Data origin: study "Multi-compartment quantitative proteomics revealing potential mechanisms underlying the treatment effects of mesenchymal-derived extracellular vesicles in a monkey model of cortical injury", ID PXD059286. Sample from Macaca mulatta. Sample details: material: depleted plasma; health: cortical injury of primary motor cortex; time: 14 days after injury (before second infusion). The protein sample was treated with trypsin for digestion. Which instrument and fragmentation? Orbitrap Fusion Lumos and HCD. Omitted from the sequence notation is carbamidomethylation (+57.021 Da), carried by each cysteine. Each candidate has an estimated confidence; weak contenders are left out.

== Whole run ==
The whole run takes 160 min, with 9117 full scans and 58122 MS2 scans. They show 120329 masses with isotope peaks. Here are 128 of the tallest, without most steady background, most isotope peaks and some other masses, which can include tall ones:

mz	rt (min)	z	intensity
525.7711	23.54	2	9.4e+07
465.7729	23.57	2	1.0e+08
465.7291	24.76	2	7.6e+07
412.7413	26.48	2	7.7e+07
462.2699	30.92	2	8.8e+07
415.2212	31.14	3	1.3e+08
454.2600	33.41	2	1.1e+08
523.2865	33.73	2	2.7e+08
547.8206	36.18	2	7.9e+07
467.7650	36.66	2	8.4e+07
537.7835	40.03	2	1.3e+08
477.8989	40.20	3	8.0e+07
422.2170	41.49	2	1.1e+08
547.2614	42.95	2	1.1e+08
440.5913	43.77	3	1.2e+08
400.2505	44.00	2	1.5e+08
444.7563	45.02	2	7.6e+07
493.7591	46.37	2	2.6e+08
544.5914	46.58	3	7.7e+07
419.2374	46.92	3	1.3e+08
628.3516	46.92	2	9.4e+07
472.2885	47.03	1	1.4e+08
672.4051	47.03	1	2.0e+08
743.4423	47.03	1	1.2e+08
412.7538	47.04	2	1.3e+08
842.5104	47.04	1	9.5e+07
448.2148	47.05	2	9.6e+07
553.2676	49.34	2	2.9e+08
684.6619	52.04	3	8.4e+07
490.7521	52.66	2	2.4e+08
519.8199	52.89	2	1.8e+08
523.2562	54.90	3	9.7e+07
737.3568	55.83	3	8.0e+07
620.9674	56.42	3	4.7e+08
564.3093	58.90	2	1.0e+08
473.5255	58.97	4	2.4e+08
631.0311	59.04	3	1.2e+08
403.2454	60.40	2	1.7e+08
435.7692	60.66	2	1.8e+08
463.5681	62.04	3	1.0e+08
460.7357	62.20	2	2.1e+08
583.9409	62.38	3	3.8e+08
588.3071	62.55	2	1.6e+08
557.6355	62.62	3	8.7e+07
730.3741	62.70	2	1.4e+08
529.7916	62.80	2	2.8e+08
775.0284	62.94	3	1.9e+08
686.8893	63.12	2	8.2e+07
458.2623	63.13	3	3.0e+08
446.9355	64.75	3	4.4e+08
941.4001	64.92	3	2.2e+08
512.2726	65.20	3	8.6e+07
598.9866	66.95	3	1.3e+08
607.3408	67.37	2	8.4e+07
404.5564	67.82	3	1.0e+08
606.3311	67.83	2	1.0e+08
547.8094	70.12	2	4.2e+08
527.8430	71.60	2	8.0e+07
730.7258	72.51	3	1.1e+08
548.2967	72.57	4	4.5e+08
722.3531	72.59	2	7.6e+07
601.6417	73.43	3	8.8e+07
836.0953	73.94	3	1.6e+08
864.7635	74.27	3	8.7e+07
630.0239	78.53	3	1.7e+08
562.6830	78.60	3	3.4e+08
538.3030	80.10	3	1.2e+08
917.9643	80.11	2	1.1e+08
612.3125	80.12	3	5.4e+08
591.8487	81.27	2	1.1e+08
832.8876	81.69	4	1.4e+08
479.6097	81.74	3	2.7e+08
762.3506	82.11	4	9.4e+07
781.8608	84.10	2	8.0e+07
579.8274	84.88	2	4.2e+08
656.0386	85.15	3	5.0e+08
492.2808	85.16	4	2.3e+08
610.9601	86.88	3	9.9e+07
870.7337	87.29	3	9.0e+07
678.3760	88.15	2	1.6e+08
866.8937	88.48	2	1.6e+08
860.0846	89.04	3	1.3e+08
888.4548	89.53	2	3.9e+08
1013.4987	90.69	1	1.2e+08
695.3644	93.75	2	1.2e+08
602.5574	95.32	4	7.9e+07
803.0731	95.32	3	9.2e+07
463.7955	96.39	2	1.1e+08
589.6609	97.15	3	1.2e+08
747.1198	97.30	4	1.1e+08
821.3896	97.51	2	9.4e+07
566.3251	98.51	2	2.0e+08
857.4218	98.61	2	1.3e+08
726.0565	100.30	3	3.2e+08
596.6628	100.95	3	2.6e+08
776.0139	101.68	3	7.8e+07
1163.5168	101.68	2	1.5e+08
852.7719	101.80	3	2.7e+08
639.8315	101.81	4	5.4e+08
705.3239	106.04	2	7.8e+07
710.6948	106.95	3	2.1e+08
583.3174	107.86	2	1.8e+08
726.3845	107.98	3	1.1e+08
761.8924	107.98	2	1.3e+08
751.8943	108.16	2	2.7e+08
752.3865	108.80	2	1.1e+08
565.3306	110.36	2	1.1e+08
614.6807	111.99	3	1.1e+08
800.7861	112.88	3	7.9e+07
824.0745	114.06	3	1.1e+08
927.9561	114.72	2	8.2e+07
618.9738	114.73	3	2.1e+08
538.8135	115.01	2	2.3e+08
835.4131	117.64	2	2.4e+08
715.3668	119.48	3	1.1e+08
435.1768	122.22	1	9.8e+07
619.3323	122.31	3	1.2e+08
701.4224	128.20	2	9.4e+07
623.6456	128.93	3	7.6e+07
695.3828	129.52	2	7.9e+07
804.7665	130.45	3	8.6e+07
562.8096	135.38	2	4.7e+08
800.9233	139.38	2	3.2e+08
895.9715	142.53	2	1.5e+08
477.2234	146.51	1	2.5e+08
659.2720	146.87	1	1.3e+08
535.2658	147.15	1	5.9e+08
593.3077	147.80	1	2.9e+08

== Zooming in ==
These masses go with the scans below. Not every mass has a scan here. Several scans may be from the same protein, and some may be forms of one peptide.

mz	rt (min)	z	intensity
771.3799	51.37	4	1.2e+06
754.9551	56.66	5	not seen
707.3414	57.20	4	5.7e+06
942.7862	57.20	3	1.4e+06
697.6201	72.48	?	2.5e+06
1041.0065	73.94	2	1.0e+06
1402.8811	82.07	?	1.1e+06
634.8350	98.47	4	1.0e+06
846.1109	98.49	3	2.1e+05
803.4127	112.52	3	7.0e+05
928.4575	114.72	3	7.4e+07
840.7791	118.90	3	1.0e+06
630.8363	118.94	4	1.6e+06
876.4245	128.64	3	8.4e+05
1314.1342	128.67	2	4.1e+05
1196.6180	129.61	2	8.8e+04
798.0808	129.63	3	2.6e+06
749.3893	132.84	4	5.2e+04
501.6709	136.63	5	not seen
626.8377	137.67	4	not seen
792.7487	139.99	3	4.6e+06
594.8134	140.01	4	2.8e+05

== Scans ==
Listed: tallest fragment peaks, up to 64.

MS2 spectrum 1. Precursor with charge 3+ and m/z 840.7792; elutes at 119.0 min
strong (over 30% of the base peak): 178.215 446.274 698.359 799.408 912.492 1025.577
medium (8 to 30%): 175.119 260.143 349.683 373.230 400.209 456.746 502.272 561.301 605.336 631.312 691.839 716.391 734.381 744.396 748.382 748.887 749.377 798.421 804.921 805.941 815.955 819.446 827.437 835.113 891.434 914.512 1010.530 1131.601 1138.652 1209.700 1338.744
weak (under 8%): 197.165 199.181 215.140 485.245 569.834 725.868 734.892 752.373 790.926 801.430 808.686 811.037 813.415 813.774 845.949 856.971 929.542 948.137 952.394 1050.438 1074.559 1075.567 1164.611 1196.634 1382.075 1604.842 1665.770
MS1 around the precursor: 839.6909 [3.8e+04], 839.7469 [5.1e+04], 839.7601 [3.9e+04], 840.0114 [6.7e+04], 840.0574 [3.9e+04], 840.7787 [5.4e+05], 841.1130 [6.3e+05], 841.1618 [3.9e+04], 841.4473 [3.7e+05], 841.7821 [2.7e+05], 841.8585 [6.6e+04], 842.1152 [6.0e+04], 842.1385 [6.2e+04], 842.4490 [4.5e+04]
Call: KMLEEIM[+15.9949]KYEALILTHDASIR
Conf.: confident
Lower-ranked matches: none close
Peak labels: 175.119 is y1; 446.274 is y4; 561.301 is y5; 698.359 is y6; 349.683 is y6²⁺; 799.408 is y7; 400.209 is y7²⁺; 912.492 is y8; 456.746 is y8²⁺; 1025.577 is y9; 1138.652 is y10; 569.834 is y10²⁺; 1209.700 is y11; 1338.744 is y12; 1074.559 is y18²⁺; 1196.634 is y20²⁺; 260.143 is b2; 373.230 is b3; 502.272 is b4; 631.312 is b5; 744.396 is b6; 891.434 is b7; 691.839 is b11²⁺; 748.382 is b12²⁺; 804.921 is b13²⁺; 485.245 is b4-NH3; 827.437 is b7-CH4SO; 1164.611 is b20-H2O²⁺; 819.446 is precursor-CH4SO³⁺; 835.113 is precursor-NH3³⁺; 215.140 is LT internal; 748.887 is b12²⁺+i

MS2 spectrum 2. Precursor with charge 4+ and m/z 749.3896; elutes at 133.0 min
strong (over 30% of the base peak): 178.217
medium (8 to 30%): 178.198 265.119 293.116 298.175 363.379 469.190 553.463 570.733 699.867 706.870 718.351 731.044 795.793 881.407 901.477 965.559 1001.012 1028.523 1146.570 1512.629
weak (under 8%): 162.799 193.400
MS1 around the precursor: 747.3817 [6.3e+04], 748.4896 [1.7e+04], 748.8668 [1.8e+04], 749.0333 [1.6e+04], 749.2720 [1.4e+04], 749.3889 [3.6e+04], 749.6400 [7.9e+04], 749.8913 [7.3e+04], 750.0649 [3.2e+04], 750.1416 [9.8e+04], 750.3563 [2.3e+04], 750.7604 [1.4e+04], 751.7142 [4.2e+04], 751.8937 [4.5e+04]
Call: YEALILTHDASIRFLQEIYNTNNQK
Conf.: fairly confident
Lower-ranked matches: none close
Peak labels: 718.351 is y6; 881.407 is y7; 731.044 is y18³⁺; 1146.570 is y19²⁺; 901.477 is y23³⁺; 293.116 is b2; 1001.012 is b17²⁺; 265.119 is a2

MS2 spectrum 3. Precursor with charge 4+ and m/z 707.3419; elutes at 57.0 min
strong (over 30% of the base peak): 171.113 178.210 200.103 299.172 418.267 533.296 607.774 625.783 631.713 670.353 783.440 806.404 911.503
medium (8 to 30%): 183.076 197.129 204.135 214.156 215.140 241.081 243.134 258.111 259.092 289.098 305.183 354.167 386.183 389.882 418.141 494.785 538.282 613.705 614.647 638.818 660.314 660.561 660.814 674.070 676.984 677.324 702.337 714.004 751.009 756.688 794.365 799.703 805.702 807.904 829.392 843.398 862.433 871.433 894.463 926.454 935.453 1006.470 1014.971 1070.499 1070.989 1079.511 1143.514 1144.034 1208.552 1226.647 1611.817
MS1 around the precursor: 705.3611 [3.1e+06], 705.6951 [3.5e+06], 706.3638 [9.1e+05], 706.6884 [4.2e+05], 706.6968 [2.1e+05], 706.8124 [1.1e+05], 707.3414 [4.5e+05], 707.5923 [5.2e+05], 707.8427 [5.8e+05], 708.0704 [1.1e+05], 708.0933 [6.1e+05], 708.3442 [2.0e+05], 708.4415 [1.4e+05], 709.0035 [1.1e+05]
Call: VAQLEEQCQEPCKDTVQIHDITGK
Conf.: confident
Lower-ranked matches: none close
Peak labels: 204.135 is y2; 305.183 is y3; 418.267 is y4; 533.296 is y5; 783.440 is y7; 911.503 is y8; 1226.647 is y11; 1611.817 is y14; 806.404 is y14²⁺; 1014.971 is y17²⁺; 676.984 is y17³⁺; 805.702 is y20³⁺; 843.398 is y21³⁺; 171.113 is b2; 299.172 is b3; 894.463 is y8-NH3; 862.433 is y15-NH3²⁺; 926.454 is y16-NH3²⁺; 1006.470 is y17-NH3²⁺; 1070.499 is b18-NH3²⁺; 197.129 is IT-H2O internal; 200.103 is AQ internal; 215.140 is IT internal; 241.081 is EE-H2O internal; 243.134 is LE internal; 258.111 is EQ internal; 259.092 is EE internal; 289.098 is QC internal; 386.183 is PCK internal; 418.141 is EQC internal; 677.324 is y17³⁺+i

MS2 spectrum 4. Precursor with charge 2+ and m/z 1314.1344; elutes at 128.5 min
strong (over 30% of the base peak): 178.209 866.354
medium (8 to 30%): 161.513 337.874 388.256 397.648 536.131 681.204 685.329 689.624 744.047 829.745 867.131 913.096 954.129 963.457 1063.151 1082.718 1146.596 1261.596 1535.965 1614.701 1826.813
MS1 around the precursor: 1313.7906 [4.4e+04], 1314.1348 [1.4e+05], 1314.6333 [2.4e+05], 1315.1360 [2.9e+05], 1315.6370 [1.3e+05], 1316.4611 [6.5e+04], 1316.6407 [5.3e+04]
Call: ANQQFLVYCEIDGSGNGWTVLQK
Conf.: tentative
Lower-ranked matches: none close
Peak labels: 388.256 is y3; 1146.596 is y11; 1261.596 is y12; 1826.813 is y16; 963.457 is y17²⁺; 685.329 is b6-NH3

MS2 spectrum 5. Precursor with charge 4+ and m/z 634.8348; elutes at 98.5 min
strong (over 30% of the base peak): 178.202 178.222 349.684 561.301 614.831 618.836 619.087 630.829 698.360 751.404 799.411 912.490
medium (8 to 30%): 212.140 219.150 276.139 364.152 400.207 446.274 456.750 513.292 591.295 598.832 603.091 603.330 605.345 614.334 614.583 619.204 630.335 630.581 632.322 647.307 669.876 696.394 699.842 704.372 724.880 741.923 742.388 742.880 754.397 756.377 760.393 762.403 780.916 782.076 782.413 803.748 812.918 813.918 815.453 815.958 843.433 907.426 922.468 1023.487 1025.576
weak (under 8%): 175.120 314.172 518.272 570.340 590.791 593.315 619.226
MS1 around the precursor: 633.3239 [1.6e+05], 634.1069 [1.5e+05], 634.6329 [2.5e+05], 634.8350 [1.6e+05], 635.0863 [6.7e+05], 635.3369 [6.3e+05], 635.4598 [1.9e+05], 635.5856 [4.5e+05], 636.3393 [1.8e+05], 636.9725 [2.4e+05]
Relative to scan 1, this peptide measures about 15.99 Da heavier. The peaks in common include scan 1's y5, y6, y6²⁺, y7, y7²⁺, y8, y8²⁺ and y9. Moved by the same mass: that scan's b2 to 276.139, b4 to 518.272, b5 to 647.307, b6 to 760.393, b7 to 907.426.
Call: KM[+15.9949]LEEIM[+15.9949]KYEALILTHDASIR
Conf.: confident
Lower-ranked matches: none close
Peak labels: 175.120 is y1; 446.274 is y4; 561.301 is y5; 698.360 is y6; 349.684 is y6²⁺; 799.411 is y7; 400.207 is y7²⁺; 912.490 is y8; 456.750 is y8²⁺; 1025.576 is y9; 513.292 is y9²⁺; 605.345 is y11²⁺; 669.876 is y12²⁺; 751.404 is y13²⁺; 815.453 is y14²⁺; 754.397 is y19³⁺; 276.139 is b2; 518.272 is b4; 647.307 is b5; 760.393 is b6; 907.426 is b7; 699.842 is b11²⁺; 756.377 is b12²⁺; 812.918 is b13²⁺; 212.140 is b2-CH4SO; 696.394 is b6-CH4SO; 742.388 is b6-H2O; 843.433 is b7-CH4SO; 590.791 is b9-H2O²⁺; 618.836 is precursor-CH4SO⁴⁺; 630.335 is precursor-H2O⁴⁺; 630.581 is precursor-NH3⁴⁺; 314.172 is EAL internal; 364.152 is YEA internal; 591.295 is b9-H2O²⁺+i; 619.087 is precursor-CH4SO⁴⁺+i; 630.829 is precursor-NH3⁴⁺+i; 815.958 is y14²⁺+i

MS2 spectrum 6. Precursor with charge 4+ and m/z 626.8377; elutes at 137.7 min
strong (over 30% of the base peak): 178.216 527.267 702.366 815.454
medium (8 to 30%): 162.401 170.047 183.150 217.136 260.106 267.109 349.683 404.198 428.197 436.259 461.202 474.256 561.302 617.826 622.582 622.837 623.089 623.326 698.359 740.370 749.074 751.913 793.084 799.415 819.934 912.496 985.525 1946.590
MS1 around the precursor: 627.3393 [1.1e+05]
Relative to scan 1, this peptide measures about 15.99 Da lighter. The peaks in common include scan 1's y5, y6, y6²⁺, y7 and y8. Shifted by that mass, divided by the ion's charge: that scan's b12²⁺ to 740.370.
Call: KMLEEIMKYEALILTHDASIR
Conf.: fairly confident
Lower-ranked matches: none close
Peak labels: 561.302 is y5; 698.359 is y6; 349.683 is y6²⁺; 799.415 is y7; 912.496 is y8; 815.454 is y14²⁺; 749.074 is y19³⁺; 740.370 is b12²⁺; 985.525 is b8-H2O; 622.582 is precursor-NH3⁴⁺; 622.837 is precursor-NH3⁴⁺+i; 623.089 is precursor-NH3⁴⁺+2i

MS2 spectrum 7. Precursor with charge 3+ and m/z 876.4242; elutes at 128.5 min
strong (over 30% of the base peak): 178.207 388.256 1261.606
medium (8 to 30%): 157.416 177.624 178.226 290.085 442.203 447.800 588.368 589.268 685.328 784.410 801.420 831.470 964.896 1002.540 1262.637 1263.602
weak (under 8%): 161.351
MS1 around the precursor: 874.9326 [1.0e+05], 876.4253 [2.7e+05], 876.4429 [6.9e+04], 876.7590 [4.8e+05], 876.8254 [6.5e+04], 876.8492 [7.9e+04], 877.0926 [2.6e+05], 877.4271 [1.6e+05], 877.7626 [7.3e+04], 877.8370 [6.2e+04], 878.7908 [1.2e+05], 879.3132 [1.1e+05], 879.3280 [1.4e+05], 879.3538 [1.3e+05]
Call: ANQQFLVYCEIDGSGNGWTVLQK
Conf.: fairly confident
Lower-ranked matches: none close
Peak labels: 388.256 is y3; 588.368 is y5; 831.470 is y7; 1002.540 is y9; 1261.606 is y12; 442.203 is b4; 589.268 is b5; 801.420 is b7; 685.328 is b6-NH3

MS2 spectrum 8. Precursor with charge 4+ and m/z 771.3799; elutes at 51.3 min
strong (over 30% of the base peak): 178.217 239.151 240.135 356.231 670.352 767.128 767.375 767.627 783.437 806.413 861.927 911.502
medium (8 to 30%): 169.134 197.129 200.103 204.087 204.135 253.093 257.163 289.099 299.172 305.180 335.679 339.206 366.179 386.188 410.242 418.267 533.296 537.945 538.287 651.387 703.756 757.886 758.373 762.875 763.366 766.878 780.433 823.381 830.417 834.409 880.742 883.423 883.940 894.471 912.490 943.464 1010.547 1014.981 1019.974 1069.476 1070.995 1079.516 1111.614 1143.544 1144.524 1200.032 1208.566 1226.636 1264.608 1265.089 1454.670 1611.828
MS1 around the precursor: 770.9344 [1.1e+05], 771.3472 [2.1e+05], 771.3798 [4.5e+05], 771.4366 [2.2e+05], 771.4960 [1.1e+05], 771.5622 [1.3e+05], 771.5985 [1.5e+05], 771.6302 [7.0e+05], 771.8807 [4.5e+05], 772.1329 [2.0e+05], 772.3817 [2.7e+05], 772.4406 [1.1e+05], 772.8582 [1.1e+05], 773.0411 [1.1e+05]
Against scan 3, this peptide measures about 256.15 Da heavier. Shared peaks include that scan's y4, y5, y7, y8, y11, y14, y14²⁺ and y17²⁺.
Call: QKVAQLEEQCQEPCKDTVQIHDITGK
Conf.: confident
Lower-ranked matches: none close
Peak labels: 204.135 is y2; 305.180 is y3; 418.267 is y4; 533.296 is y5; 670.352 is y6; 335.679 is y6²⁺; 783.437 is y7; 911.502 is y8; 1111.614 is y10; 1226.636 is y11; 757.886 is y13²⁺; 1611.828 is y14; 806.413 is y14²⁺; 537.945 is y14³⁺; 1014.981 is y17²⁺; 1143.544 is y19²⁺; 1264.608 is y21²⁺; 257.163 is b2; 356.231 is b3; 894.471 is y8-NH3; 861.927 is y15-H2O²⁺; 239.151 is b2-H2O; 240.135 is b2-NH3; 339.206 is b3-NH3; 410.242 is b4-NH3; 651.387 is b6-NH3; 780.433 is b7-NH3; 1454.670 is b12-NH3; 766.878 is precursor-H2O⁴⁺; 767.128 is precursor-NH3⁴⁺; 200.103 is AQ internal; 253.093 is HD internal; 289.099 is QC internal; 299.172 is VAQ internal; 366.179 is IHD internal; 386.188 is PCK internal; 767.375 is precursor-NH3⁴⁺+i; 767.627 is precursor-NH3⁴⁺+2i

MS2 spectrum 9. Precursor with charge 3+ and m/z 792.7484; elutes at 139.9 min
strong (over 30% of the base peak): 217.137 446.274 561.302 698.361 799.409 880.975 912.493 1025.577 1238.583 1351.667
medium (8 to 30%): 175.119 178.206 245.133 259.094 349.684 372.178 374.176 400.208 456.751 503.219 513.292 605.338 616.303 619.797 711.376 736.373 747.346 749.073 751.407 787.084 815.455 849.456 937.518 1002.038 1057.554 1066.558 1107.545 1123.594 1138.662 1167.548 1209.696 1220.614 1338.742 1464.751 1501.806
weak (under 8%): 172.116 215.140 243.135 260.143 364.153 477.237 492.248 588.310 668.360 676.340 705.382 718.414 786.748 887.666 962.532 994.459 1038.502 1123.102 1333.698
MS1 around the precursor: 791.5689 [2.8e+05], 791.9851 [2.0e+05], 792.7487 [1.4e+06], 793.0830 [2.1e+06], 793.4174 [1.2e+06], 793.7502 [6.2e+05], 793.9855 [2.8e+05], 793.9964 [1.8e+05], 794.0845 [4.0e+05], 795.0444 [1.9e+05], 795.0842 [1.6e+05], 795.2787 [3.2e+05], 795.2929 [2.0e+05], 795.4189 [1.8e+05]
Relative to scan 6, the neutral mass is about 128.10 Da lighter. The peaks in common include that scan's y5, y6, y6²⁺, y7, y8, y14²⁺ and y19³⁺.
Call: MLEEIMKYEALILTHDASIR
Conf.: confident
Lower-ranked matches: none close
Peak labels: 175.119 is y1; 446.274 is y4; 561.302 is y5; 698.361 is y6; 349.684 is y6²⁺; 799.409 is y7; 400.208 is y7²⁺; 912.493 is y8; 456.751 is y8²⁺; 1025.577 is y9; 513.292 is y9²⁺; 1138.662 is y10; 1209.696 is y11; 1338.742 is y12; 1501.806 is y13; 751.407 is y13²⁺; 815.455 is y14²⁺; 880.975 is y15²⁺; 937.518 is y16²⁺; 1002.038 is y17²⁺; 668.360 is y17³⁺; 1066.558 is y18²⁺; 711.376 is y18³⁺; 1123.102 is y19²⁺; 749.073 is y19³⁺; 245.133 is b2; 374.176 is b3; 503.219 is b4; 616.303 is b5; 747.346 is b6; 1038.502 is b8; 1167.548 is b9; 1238.583 is b10; 619.797 is b10²⁺; 1351.667 is b11; 676.340 is b11²⁺; 1464.751 is b12; 1057.554 is y18-H2O²⁺; 217.137 is a2; 588.310 is a5; 786.748 is precursor-H2O³⁺; 215.140 is LT internal; 243.135 is LE internal; 259.094 is EE internal; 260.143 is MK internal; 364.153 is YEA internal; 372.178 is LEE internal; 477.237 is YEAL internal; 492.248 is KYEA internal; 787.084 is precursor-H2O³⁺+i; 1123.594 is y19²⁺+i

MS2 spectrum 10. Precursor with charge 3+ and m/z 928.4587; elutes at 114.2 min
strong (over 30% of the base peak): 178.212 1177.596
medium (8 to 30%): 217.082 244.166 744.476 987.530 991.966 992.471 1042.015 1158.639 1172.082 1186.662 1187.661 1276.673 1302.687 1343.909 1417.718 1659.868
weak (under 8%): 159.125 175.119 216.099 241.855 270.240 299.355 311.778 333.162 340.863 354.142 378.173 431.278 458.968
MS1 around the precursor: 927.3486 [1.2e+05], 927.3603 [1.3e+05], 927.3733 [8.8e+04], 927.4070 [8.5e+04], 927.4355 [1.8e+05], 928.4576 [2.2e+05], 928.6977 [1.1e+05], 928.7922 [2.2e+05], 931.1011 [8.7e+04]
Compared with scan 7, the neutral mass is about 156.10 Da heavier. Moved by the same mass: that scan's y5 to 744.476 (y6 here), y9 to 1158.639 (y10 here), y12 to 1417.718 (y13 here).
Call: ANQQFLVYCEIDGSGNGWTVLQKR
Conf.: fairly confident
Lower-ranked matches: none close
Peak labels: 175.119 is y1; 431.278 is y3; 744.476 is y6; 1158.639 is y10; 1302.687 is y12; 1417.718 is y13; 1659.868 is y15; 991.966 is y17²⁺; 992.471 is y17²⁺+i

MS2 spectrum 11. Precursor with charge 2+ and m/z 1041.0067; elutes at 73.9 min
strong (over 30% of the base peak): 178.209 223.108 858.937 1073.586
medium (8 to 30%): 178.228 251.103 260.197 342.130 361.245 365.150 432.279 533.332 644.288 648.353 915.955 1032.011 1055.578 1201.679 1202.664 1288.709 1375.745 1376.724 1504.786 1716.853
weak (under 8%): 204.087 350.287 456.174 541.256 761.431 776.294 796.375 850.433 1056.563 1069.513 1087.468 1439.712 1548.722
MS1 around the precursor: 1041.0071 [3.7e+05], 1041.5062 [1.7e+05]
Call: SYNPDESSKPNTIDTATLK
Conf.: confident
Lower-ranked matches: none close
Peak labels: 260.197 is y2; 361.245 is y3; 432.279 is y4; 533.332 is y5; 648.353 is y6; 761.431 is y7; 1073.586 is y10; 1201.679 is y11; 1288.709 is y12; 1375.745 is y13; 1504.786 is y14; 1716.853 is y16; 858.937 is y16²⁺; 915.955 is y17²⁺; 251.103 is b2; 365.150 is b3; 1055.578 is y10-H2O; 1056.563 is y10-NH3; 850.433 is y16-NH3²⁺; 1087.468 is b10-H2O; 223.108 is a2; 1032.011 is precursor-H2O²⁺; 342.130 is PDE internal; 456.174 is NPDE internal; 644.288 is PDESSK internal

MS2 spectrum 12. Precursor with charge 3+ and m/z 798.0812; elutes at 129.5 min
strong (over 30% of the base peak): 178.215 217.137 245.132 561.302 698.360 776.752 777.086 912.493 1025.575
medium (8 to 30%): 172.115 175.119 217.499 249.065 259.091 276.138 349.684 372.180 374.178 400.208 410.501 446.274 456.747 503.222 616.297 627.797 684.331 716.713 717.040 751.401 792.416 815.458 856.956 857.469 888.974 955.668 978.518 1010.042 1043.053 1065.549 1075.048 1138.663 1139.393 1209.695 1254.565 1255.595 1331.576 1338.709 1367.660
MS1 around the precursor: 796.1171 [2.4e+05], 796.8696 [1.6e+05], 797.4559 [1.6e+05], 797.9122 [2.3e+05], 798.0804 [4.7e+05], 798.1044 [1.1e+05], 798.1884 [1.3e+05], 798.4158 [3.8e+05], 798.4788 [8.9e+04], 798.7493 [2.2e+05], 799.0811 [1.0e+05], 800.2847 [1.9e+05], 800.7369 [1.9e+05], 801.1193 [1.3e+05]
Relative to scan 9, this peptide measures about 16.00 Da heavier. The peaks in common include that scan's y7²⁺, y8, y8²⁺, y9, y10, y11, y13²⁺ and y14²⁺. Moved by the same mass, divided by the ion's charge: scan 9's b10 to 1254.565, b10²⁺ to 627.797, b11 to 1367.660, b11²⁺ to 684.331, y15²⁺ to 888.974.
Call: MLEEIM[+15.9949]KYEALILTHDASIR
Conf.: confident
Lower-ranked matches: none close
Peak labels: 175.119 is y1; 446.274 is y4; 561.302 is y5; 698.360 is y6; 349.684 is y6²⁺; 400.208 is y7²⁺; 912.493 is y8; 456.747 is y8²⁺; 1025.575 is y9; 1138.663 is y10; 1209.695 is y11; 751.401 is y13²⁺; 815.458 is y14²⁺; 888.974 is y15²⁺; 1010.042 is y17²⁺; 245.132 is b2; 374.178 is b3; 503.222 is b4; 616.297 is b5; 1254.565 is b10; 627.797 is b10²⁺; 1367.660 is b11; 684.331 is b11²⁺; 1065.549 is y18-H2O²⁺; 217.137 is a2; 776.752 is precursor-CH4SO³⁺; 792.416 is precursor-NH3³⁺; 259.091 is EE internal; 276.138 is M[+15.9949]K internal; 372.180 is LEE internal; 777.086 is precursor-CH4SO³⁺+i

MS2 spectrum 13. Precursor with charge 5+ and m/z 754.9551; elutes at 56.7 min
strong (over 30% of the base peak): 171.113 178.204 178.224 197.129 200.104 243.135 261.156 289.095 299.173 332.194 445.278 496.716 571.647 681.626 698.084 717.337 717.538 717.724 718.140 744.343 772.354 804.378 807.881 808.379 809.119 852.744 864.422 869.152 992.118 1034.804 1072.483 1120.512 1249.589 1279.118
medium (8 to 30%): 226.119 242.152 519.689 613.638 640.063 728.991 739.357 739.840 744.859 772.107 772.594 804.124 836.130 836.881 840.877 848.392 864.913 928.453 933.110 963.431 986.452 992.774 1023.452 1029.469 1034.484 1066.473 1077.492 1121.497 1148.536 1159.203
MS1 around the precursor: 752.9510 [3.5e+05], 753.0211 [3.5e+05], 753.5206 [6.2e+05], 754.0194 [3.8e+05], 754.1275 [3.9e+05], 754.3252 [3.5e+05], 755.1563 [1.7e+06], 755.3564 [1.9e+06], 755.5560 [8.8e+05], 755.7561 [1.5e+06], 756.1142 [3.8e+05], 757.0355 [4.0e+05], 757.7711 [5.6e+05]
Compared with scan 3, this peptide measures about 944.40 Da heavier. Shared peaks include that scan's b2 and b3. Shifted by that mass, divided by the ion's charge: scan 3's y2 to 1148.536 (y10 here), y3 to 1249.589 (y11 here), y20³⁺ to 1120.512 (y28³⁺ here).
Call: VAQLEEQCQEPCKDTVQIHDITGKDCQDIANK
Conf.: confident
Lower-ranked matches: none close
Peak labels: 261.156 is y2; 332.194 is y3; 445.278 is y4; 848.392 is y7; 963.431 is y8; 1148.536 is y10; 1249.589 is y11; 739.357 is y13²⁺; 807.881 is y14²⁺; 864.422 is y15²⁺; 928.453 is y16²⁺; 852.744 is y22³⁺; 1034.484 is y26³⁺; 1077.492 is y27³⁺; 1120.512 is y28³⁺; 171.113 is b2; 299.173 is b3; 808.379 is y14²⁺+i

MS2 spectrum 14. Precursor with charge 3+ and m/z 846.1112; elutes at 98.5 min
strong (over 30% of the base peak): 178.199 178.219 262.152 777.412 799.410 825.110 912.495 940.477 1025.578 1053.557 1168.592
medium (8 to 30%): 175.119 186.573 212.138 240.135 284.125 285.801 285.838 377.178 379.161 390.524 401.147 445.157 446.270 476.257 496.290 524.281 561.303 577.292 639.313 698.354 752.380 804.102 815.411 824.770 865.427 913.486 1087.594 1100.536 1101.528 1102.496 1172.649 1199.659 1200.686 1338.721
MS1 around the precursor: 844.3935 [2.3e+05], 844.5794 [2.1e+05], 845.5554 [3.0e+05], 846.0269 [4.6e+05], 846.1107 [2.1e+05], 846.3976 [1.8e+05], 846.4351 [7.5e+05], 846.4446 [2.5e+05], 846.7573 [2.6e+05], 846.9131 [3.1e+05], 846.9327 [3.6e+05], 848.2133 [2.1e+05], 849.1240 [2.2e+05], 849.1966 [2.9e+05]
Same neutral mass as scan 5, at another charge and at about the same time. The peaks in common include that scan's y1, y4, y5, y6, y7, y8 and y9.
Call: KM[+15.9949]LEEIM[+15.9949]KYEALILTHDASIR
Conf.: fairly confident
Lower-ranked matches: none close
Peak labels: 175.119 is y1; 446.270 is y4; 561.303 is y5; 698.354 is y6; 799.410 is y7; 912.495 is y8; 1025.578 is y9; 1338.721 is y12; 212.138 is b2-CH4SO

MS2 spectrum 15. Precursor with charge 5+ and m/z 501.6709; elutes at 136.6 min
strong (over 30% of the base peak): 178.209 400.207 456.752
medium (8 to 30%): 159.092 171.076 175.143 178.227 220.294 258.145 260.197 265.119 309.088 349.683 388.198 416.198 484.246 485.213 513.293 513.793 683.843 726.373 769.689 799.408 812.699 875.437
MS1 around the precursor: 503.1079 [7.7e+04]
Against scan 1, this peptide measures about 16.00 Da lighter. Shared peaks include that scan's y6²⁺, y7, y7²⁺ and y8²⁺. Moved by the same mass, divided by the ion's charge: scan 1's b7 to 875.437, b11²⁺ to 683.843.
Call: KMLEEIMKYEALILTHDASIR
Conf.: fairly confident
Lower-ranked matches: none close
Peak labels: 349.683 is y6²⁺; 799.408 is y7; 400.207 is y7²⁺; 456.752 is y8²⁺; 513.293 is y9²⁺; 875.437 is b7; 683.843 is b11²⁺

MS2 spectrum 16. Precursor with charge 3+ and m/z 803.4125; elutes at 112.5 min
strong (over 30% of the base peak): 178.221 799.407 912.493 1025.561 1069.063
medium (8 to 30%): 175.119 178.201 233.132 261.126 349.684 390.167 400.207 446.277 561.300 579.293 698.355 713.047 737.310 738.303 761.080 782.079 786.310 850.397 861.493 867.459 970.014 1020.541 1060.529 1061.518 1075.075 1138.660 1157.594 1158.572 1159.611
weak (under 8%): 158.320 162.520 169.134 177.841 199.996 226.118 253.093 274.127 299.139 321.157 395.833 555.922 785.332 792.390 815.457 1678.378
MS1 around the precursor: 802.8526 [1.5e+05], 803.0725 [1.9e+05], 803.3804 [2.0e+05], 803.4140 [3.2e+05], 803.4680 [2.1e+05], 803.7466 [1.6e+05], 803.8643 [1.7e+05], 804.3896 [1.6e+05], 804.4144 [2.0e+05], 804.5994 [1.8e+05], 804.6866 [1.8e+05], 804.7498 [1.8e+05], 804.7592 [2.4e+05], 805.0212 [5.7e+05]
Compared with scan 12, the neutral mass is about 15.99 Da heavier. Recurring here: that scan's y4, y5, y6, y6²⁺, y7²⁺, y8, y10 and y14²⁺. Shifted by that mass: that scan's b2 to 261.126, b3 to 390.167.
Call: M[+15.9949]LEEIM[+15.9949]KYEALILTHDASIR
Conf.: confident
Lower-ranked matches: none close
Peak labels: 175.119 is y1; 446.277 is y4; 561.300 is y5; 698.355 is y6; 349.684 is y6²⁺; 799.407 is y7; 400.207 is y7²⁺; 912.493 is y8; 1138.660 is y10; 815.457 is y14²⁺; 261.126 is b2; 390.167 is b3; 233.132 is a2; 782.079 is precursor-CH4SO³⁺

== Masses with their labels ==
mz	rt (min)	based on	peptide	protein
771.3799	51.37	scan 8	QKVAQLEEQCQEPCKDTVQIHDITGK	FGG
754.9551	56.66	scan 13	VAQLEEQCQEPCKDTVQIHDITGKDCQDIANK	FGG
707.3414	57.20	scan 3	VAQLEEQCQEPCKDTVQIHDITGK	FGG
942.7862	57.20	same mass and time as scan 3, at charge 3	VAQLEEQCQEPCKDTVQIHDITGK	FGG
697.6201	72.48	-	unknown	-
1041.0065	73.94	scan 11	SYNPDESSKPNTIDTATLK	FGG
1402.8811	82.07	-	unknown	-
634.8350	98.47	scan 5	KM[+15.9949]LEEIM[+15.9949]KYEALILTHDASIR	FGG
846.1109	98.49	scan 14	KM[+15.9949]LEEIM[+15.9949]KYEALILTHDASIR	FGG
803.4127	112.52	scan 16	M[+15.9949]LEEIM[+15.9949]KYEALILTHDASIR	FGG
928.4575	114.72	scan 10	ANQQFLVYCEIDGSGNGWTVLQKR	FGG
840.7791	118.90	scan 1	KMLEEIM[+15.9949]KYEALILTHDASIR	FGG
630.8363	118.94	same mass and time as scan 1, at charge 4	KMLEEIM[+15.9949]KYEALILTHDASIR	FGG
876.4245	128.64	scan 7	ANQQFLVYCEIDGSGNGWTVLQK	FGG
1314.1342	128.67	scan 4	ANQQFLVYCEIDGSGNGWTVLQK (uncertain)	FGG, if the peptide is right
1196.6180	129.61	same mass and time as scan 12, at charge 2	MLEEIM[+15.9949]KYEALILTHDASIR	FGG
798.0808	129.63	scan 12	MLEEIM[+15.9949]KYEALILTHDASIR	FGG
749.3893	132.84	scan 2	YEALILTHDASIRFLQEIYNTNNQK	FGG
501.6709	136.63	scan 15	KMLEEIMKYEALILTHDASIR	FGG
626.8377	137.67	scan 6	KMLEEIMKYEALILTHDASIR	FGG
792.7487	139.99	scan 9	MLEEIMKYEALILTHDASIR	FGG
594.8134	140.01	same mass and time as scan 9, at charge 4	MLEEIMKYEALILTHDASIR	FGG

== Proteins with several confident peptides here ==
- Scans 1, 2, 3, 5, 6, 7, 8, 9, 10, 11, 12, 13, 14, 15 and 16: 9 peptides of Fibrinogen gamma chain (FGG, F6UZ20). These scans cover residues 93-111, 114-146, 152-185 and 200-223 of its 437 residues. Scan 4 may belong here too.